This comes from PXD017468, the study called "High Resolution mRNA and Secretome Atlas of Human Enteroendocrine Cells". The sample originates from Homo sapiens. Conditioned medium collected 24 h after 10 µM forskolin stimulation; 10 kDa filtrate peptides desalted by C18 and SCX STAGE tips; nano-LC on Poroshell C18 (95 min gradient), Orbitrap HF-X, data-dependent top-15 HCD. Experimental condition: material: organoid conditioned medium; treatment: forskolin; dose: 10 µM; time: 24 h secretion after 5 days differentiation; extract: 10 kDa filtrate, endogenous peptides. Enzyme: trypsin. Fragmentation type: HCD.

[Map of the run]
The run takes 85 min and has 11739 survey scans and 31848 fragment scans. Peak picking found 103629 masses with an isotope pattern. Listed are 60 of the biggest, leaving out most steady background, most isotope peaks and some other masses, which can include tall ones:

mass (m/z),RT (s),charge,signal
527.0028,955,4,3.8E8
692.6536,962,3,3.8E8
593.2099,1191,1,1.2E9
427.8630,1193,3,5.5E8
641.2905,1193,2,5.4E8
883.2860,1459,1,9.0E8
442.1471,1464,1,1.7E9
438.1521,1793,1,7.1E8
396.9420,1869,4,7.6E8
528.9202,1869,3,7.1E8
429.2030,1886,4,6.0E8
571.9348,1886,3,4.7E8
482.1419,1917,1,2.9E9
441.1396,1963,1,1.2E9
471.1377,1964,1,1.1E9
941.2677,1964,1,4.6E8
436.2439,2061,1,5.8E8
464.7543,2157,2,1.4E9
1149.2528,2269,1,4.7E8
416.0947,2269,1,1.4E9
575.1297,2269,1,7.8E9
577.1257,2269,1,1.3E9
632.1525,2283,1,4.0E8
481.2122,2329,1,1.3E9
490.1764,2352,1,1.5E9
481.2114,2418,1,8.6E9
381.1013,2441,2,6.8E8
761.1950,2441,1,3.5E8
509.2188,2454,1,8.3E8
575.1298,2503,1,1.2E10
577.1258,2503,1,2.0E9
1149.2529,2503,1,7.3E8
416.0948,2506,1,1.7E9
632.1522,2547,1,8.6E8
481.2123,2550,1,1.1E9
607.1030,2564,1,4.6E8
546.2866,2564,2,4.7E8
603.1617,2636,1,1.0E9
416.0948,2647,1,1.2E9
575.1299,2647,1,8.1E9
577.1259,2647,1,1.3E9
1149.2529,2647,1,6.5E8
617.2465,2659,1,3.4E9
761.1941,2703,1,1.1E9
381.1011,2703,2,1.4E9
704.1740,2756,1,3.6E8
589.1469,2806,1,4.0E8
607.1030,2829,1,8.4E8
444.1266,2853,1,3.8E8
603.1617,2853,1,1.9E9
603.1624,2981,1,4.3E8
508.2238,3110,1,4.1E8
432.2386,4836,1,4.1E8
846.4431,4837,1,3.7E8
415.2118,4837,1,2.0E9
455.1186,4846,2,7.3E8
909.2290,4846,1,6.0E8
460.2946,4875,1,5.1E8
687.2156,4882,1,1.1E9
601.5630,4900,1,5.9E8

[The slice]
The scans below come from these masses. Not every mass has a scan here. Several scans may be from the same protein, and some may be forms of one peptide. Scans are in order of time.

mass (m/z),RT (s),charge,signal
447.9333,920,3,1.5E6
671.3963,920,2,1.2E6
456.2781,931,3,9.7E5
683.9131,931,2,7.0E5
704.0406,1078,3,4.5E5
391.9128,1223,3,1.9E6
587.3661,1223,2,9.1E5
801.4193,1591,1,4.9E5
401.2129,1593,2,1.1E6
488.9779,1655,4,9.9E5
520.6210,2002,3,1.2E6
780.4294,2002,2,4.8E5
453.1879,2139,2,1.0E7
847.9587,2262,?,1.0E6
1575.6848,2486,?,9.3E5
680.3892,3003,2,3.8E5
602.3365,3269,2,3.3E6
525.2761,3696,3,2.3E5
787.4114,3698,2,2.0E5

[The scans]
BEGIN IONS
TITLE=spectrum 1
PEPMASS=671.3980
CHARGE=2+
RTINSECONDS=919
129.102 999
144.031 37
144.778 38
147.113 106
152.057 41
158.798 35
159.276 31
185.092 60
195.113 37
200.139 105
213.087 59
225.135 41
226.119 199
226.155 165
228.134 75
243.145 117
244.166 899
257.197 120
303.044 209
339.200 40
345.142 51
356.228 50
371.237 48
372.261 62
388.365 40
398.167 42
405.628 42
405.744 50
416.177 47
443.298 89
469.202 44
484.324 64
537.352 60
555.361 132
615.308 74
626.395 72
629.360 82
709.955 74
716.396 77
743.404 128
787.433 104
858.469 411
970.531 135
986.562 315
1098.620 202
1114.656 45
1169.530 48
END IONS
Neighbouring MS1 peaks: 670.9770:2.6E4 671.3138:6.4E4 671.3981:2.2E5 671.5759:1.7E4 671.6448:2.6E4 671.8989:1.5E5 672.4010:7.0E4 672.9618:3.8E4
Peptide candidates:
  LNKKAASGEAKPK (almost certain)
Annotated peaks:
  129.102 y1-H2O
  147.113 y1
  200.139 a2
  226.155 y2-H2O
  228.134 b2
  243.145 int. NK
  244.166 y2
  257.197 int. KK
  339.200 b3-NH3
  345.142 int. ASGE
  356.228 b3
  371.237 int. NKK
  372.261 y3
  443.298 y4
  484.324 b4
  537.352 b5-H2O
  555.361 b5
  626.395 b6
  629.360 y6
  716.396 y7
  787.433 y8
  858.469 y9
  970.531 b10
  986.562 y10
  1098.620 b11
  1114.656 y11

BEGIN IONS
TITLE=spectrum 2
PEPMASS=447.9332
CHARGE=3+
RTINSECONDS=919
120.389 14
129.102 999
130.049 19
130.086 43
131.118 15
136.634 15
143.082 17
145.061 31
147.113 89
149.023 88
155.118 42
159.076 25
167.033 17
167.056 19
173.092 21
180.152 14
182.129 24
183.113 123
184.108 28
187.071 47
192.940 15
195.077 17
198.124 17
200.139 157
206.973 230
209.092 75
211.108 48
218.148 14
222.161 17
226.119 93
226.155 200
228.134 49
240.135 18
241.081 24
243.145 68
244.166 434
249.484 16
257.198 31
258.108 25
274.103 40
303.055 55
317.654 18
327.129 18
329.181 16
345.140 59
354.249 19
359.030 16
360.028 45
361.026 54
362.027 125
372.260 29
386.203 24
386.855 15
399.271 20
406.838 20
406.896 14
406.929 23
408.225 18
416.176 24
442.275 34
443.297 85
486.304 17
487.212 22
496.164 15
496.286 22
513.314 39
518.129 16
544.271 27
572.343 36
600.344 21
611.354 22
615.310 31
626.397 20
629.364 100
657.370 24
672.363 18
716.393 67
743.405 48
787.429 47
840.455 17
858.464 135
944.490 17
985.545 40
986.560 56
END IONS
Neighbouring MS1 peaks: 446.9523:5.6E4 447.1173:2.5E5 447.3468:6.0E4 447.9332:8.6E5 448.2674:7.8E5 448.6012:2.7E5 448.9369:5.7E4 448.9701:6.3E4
Same neutral mass as scan 1, at another charge and at about the same time. Shared peaks include scan 1's y2, y3, y4, y6, y7, y8, y9 and y10.
Peptide candidates:
  LNKKAASGEAKPK (almost certain)
Annotated peaks:
  129.102 y1-H2O
  130.086 y1-NH3
  147.113 y1
  200.139 a2
  211.108 b2-NH3
  226.155 y2-H2O
  228.134 b2
  244.166 y2
  258.108 int. GEA
  274.103 int. SGE
  329.181 int. EAK
  345.140 int. ASGE
  354.249 y3-H2O
  372.260 y3
  386.203 int. GEAK
  399.271 int. KKAA
  442.275 int. NKKA
  443.297 y4
  572.343 y5
  611.354 y6-H2O
  626.397 b6
  629.364 y6
  716.393 y7
  787.429 y8
  840.455 y9-H2O
  858.464 y9
  986.560 y10

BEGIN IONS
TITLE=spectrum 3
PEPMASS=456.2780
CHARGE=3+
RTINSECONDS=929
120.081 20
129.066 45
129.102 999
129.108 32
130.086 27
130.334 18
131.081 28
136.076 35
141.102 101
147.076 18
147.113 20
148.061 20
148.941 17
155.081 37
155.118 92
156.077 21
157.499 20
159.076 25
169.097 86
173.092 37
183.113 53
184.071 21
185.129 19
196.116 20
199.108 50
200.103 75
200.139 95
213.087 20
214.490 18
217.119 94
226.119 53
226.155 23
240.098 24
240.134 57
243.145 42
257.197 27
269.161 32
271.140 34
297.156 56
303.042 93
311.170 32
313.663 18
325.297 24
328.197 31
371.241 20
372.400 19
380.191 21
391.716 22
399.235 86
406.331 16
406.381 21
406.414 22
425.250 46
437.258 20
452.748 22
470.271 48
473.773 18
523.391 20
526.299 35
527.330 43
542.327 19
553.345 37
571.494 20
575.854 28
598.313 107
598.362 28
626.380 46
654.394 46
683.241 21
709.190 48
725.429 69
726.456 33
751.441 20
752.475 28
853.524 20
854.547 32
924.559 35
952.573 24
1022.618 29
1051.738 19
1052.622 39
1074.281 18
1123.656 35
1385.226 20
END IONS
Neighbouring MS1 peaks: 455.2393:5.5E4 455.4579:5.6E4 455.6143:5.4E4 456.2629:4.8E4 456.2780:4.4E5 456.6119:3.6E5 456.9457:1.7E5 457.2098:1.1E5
Peptide candidates:
  AGAAKAKKPAGATPK (highly likely)
Annotated peaks:
  129.066 b2
  129.102 y1-H2O
  130.086 y1-NH3
  147.113 y1
  200.103 b3
  226.155 y2-H2O
  243.145 a4
  271.140 b4
  371.241 a5
  399.235 b5
  470.271 b6
  526.299 y6-H2O
  575.854 y12-NH3 2+
  598.362 b7
  726.456 b8
  751.441 y8-H2O
  1022.618 b12
  1123.656 b13

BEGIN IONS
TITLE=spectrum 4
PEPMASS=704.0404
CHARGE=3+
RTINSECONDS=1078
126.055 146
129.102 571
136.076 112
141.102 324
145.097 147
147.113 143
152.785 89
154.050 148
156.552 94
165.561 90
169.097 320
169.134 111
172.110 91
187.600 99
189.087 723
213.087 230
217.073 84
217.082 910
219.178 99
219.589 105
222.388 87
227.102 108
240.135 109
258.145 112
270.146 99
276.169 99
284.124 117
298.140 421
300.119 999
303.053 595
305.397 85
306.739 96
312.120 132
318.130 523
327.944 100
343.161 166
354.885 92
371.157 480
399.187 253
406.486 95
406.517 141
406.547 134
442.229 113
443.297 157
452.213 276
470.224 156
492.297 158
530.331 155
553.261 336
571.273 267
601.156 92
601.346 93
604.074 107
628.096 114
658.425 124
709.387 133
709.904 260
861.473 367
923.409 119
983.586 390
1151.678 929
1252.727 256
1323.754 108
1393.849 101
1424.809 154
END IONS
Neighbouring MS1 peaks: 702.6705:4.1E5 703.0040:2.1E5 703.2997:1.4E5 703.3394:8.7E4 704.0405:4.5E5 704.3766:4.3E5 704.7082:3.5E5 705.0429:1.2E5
Peptide candidates:
  SETAPAETATPAPVEKSPAKK (almost certain)
Annotated peaks:
  129.102 y1-H2O
  141.102 int. AP-CO
  147.113 y1
  169.097 int. AP
  189.087 a2
  217.082 b2
  240.135 int. APA
  258.145 int. EK
  270.146 int. TAP
  298.140 int. PAE
  300.119 b3-H2O
  318.130 b3
  371.157 b4-H2O
  399.187 int. ETAP
  442.229 int. EKSP
  443.297 y4
  470.224 int. PAETA
  492.297 y9 2+
  530.331 y5
  571.273 int. PAETAT
  658.425 y6
  861.473 y17 2+
  983.586 y9
  1151.678 y11
  1252.727 y12
  1323.754 y13
  1424.809 y14

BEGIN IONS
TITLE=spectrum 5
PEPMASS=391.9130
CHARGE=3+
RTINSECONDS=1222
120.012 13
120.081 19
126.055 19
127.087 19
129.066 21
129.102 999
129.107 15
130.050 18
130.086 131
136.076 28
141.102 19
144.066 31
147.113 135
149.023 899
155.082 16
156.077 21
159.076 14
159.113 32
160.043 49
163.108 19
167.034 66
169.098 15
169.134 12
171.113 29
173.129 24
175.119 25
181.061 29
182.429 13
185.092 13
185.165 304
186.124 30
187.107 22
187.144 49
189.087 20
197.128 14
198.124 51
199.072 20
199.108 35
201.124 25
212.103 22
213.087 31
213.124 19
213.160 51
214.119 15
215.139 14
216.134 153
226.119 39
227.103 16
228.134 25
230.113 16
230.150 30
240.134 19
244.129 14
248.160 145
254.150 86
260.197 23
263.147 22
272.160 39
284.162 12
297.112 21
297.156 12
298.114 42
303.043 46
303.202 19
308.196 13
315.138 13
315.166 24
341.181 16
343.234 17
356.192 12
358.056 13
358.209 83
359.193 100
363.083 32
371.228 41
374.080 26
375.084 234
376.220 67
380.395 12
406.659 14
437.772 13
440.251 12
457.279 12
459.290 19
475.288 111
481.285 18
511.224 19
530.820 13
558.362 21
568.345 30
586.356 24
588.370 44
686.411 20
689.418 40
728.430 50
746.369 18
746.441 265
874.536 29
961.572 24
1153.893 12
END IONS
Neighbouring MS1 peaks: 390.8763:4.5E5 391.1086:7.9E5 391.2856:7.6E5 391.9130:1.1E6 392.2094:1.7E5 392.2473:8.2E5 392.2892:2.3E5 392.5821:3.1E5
Peptide candidates:
  LVSKGTLVQTK (almost certain)
Annotated peaks:
  129.102 y1-H2O
  130.086 y1-NH3
  147.113 y1
  185.165 a2
  213.160 b2
  230.150 y2-H2O
  248.160 y2
  254.150 int. GTL-H2O
  272.160 int. GTL
  358.209 y3-H2O
  359.193 y3-NH3
  371.228 int. GTLV
  376.220 y3
  437.772 y8 2+
  457.279 y4-H2O
  475.288 y4
  481.285 y9 2+
  530.820 y10 2+
  558.362 a6
  568.345 b6-H2O
  586.356 b6
  588.370 y5
  689.418 y6
  728.430 y7-H2O
  746.441 y7
  874.536 y8
  961.572 y9

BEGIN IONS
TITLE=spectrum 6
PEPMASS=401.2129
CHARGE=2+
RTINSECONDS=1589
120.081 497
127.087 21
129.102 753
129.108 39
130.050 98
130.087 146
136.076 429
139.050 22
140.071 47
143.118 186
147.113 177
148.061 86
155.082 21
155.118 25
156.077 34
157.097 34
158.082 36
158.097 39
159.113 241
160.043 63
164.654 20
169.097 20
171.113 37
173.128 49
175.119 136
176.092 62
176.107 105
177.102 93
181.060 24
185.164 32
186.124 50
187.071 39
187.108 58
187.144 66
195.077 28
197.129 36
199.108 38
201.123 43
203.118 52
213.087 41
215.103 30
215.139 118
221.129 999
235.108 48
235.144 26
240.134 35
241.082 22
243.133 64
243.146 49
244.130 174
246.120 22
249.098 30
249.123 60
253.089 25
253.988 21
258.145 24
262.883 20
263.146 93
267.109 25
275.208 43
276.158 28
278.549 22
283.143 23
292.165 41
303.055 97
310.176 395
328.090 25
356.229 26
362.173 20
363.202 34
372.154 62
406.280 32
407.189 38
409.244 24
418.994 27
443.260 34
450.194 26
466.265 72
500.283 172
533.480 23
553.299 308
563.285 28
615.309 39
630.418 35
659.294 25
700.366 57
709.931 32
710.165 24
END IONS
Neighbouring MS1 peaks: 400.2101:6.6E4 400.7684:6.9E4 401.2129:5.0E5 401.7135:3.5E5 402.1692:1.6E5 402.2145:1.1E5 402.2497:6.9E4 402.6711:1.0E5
Peptide candidates:
  TFSGVYK (almost certain)
Annotated peaks:
  120.081 immonium F
  129.102 y1-H2O
  130.087 y1-NH3
  136.076 immonium Y
  147.113 y1
  157.097 int. GV
  221.129 a2
  235.108 int. FS
  244.130 int. SGV
  249.123 b2
  292.165 y2-H2O
  310.176 y2
  407.189 int. SGVY
  409.244 y3
  466.265 y4
  553.299 y5
  700.366 y6

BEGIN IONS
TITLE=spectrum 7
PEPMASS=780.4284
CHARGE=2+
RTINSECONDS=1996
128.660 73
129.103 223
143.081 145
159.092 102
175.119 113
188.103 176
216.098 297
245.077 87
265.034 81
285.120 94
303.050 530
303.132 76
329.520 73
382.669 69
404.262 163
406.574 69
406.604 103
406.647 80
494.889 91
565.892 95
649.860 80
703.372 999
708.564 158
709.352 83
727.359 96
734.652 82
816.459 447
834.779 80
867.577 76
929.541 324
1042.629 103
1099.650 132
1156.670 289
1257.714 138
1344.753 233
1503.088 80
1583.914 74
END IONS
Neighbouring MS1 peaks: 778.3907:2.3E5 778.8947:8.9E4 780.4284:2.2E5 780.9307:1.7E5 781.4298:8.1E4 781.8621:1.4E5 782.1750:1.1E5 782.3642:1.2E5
Peptide candidates:
  NTSTGGLLLPSDTKR (almost certain)
Annotated peaks:
  175.119 y1
  188.103 a2
  216.098 b2
  285.120 b3-H2O
  303.132 b3
  404.262 y3
  703.372 y6
  727.359 b8-NH3
  816.459 y7
  929.541 y8
  1042.629 y9
  1099.650 y10
  1156.670 y11
  1257.714 y12
  1344.753 y13

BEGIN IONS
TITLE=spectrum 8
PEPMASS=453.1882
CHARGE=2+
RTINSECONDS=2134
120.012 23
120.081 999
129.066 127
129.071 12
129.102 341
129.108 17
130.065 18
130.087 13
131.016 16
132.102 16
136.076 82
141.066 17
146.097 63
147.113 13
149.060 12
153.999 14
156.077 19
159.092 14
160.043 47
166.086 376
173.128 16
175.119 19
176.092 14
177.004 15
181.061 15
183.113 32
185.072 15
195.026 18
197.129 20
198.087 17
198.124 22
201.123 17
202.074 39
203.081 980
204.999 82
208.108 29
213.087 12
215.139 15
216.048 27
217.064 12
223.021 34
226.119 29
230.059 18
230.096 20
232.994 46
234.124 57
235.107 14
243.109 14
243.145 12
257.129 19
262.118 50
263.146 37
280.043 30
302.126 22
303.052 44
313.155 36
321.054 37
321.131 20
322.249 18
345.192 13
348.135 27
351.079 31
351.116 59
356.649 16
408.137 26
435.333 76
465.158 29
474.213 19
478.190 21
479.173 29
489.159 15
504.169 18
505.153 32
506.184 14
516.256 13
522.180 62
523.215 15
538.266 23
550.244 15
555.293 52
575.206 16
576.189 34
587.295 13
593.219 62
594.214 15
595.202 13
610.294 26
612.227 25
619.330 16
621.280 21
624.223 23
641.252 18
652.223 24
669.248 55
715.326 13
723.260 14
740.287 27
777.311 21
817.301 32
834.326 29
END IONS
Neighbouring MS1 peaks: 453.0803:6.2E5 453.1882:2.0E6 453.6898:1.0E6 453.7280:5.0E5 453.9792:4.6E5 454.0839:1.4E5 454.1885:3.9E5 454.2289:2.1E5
Peptide candidates: no reliable match

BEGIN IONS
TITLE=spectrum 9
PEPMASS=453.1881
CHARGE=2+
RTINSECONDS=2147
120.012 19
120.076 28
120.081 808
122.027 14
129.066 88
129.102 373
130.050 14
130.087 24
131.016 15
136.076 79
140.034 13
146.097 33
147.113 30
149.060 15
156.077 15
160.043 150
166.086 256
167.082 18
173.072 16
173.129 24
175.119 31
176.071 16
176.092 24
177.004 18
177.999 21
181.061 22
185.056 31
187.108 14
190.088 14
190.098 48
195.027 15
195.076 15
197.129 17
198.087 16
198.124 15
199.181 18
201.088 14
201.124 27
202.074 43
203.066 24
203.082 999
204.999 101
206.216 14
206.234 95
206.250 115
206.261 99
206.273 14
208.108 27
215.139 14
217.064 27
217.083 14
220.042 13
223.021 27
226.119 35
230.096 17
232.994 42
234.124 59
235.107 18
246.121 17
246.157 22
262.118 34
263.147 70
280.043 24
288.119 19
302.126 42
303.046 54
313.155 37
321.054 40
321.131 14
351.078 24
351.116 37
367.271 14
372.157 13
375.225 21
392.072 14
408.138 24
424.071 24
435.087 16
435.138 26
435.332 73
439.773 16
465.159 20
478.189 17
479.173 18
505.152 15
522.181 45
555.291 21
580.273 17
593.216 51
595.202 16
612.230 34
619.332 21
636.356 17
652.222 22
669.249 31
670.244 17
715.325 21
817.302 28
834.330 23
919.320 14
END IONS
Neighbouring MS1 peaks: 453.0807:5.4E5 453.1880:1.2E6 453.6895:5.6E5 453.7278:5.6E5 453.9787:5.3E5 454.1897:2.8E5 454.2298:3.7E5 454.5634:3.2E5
Peptide candidates: no reliable match

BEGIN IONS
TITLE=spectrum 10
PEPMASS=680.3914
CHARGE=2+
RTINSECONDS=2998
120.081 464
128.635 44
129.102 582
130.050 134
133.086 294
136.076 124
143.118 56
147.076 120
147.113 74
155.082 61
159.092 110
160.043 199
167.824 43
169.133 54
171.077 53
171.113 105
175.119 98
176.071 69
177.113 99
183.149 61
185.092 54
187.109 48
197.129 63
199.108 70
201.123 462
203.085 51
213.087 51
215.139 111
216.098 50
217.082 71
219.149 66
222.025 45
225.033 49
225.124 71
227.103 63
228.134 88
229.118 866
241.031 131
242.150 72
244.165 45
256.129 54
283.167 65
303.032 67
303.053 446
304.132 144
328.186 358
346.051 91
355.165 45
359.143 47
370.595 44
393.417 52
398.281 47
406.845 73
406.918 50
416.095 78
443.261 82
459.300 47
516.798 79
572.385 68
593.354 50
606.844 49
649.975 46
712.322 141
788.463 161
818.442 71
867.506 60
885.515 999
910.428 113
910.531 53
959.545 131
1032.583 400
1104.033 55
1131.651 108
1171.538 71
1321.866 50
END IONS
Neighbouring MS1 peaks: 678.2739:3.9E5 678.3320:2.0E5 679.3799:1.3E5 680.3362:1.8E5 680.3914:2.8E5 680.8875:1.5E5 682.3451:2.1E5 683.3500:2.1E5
Peptide candidates:
  DLVFPSEIVGKR (highly likely)
Annotated peaks:
  120.081 immonium F
  175.119 y1
  185.092 int. PS
  201.123 a2
  217.082 int. SE
  229.118 b2
  328.186 b3
  443.261 y8 2+
  459.300 y4
  516.798 y9 2+
  572.385 y5
  788.463 y7
  867.506 y8-H2O
  885.515 y8
  1032.583 y9
  1131.651 y10

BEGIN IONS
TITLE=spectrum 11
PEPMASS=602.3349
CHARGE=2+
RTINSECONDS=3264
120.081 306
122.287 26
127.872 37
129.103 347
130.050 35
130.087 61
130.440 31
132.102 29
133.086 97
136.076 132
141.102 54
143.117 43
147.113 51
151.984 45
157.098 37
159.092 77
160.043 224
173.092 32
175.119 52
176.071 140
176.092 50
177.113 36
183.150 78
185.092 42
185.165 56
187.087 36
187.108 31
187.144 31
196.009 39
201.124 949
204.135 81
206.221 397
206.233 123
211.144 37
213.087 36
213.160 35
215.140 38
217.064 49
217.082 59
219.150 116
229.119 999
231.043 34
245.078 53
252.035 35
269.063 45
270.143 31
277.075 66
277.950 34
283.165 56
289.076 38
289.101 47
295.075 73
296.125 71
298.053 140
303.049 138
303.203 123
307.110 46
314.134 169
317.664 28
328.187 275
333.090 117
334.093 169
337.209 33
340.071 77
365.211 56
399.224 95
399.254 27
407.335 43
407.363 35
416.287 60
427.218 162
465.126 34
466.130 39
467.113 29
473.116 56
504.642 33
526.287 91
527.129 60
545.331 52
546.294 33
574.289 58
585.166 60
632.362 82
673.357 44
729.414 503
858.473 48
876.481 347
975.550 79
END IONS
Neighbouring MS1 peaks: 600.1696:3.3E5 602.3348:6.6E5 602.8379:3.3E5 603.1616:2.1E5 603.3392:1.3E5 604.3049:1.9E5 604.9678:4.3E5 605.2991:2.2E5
Relative to scan 10, the neutral mass is about 156.11 Da lighter. The peaks in common include scan 10's b2 and b3. Moved by the same mass, divided by the ion's charge: scan 10's y7 to 632.362 (y6 here), y8 to 729.414 (y7 here), y8 2+ to 365.211 (y7 2+ here), y9 to 876.481 (y8 here), y10 to 975.550 (y9 here).
Peptide candidates:
  DLVFPSEIVGK (almost certain)
Annotated peaks:
  120.081 immonium F
  129.103 y1-H2O
  130.087 y1-NH3
  147.113 y1
  157.098 int. VG
  185.092 int. PS
  185.165 int. LV-CO
  187.108 y2-NH3
  201.124 a2
  204.135 y2
  213.160 int. LV
  217.082 int. SE
  229.119 b2
  296.125 int. PSE-H2O
  303.203 y3
  314.134 int. PSE
  328.187 b3
  365.211 y7 2+
  399.224 int. EIVG
  416.287 y4
  427.218 int. PSEI
  526.287 int. PSEIV
  545.331 y5
  632.362 y6
  729.414 y7
  858.473 y8-H2O
  876.481 y8
  975.550 y9

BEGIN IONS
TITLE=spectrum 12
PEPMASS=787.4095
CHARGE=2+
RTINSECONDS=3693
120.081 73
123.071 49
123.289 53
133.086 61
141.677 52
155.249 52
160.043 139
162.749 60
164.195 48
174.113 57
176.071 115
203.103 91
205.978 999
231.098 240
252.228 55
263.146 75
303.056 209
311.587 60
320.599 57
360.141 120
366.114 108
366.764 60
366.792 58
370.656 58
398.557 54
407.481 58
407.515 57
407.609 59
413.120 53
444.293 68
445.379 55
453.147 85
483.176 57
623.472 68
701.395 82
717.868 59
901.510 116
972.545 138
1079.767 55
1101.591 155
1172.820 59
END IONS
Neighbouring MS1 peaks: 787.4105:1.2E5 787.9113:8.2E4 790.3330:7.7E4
Peptide candidates:
  TEELEATVQEVLGR (almost certain)
Annotated peaks:
  203.103 a2
  231.098 b2
  360.141 b3
  444.293 y4
  701.395 y6
  901.510 y8
  972.545 y9
  1101.591 y10

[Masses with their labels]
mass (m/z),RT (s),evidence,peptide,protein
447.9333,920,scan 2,LNKKAASGEAKPK,H1-5 (or a close relative)
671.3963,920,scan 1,LNKKAASGEAKPK,H1-5 (or a close relative)
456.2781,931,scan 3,AGAAKAKKPAGATPK,H1-5
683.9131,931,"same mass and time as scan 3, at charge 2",AGAAKAKKPAGATPK,H1-5
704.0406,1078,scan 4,SETAPAETATPAPVEKSPAKK,H1-5
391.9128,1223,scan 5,LVSKGTLVQTK,H1-5 (or a close relative)
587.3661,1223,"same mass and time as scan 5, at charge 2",LVSKGTLVQTK,H1-5 (or a close relative)
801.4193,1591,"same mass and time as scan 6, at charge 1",TFSGVYK,RPS7
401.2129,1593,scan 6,TFSGVYK,RPS7
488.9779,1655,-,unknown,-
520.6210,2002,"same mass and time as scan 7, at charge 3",NTSTGGLLLPSDTKR,XRCC6
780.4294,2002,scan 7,NTSTGGLLLPSDTKR,XRCC6
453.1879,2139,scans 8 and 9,unknown,-
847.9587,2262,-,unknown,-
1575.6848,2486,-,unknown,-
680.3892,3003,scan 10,DLVFPSEIVGKR,RPS7
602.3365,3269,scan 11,DLVFPSEIVGK,RPS7
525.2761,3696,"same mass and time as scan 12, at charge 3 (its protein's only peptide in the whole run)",TEELEATVQEVLGR,SMIM22 (rests on one peptide)
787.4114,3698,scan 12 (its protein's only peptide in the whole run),TEELEATVQEVLGR,SMIM22 (rests on one peptide)

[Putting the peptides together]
- Scans 1, 2, 3, 4 and 5: 4 peptides of Histone H1.5 (H1-5, P16401). These scans cover residues 2-22, 90-100, 110-122 and 126-140 of its 226 residues. 2 of the peptides could also come from a close relative.
- Scans 6, 10 and 11: 3 peptides of Small ribosomal subunit protein eS7 (RPS7, P62081). These scans cover residues 132-143 and 172-178 of its 194 residues.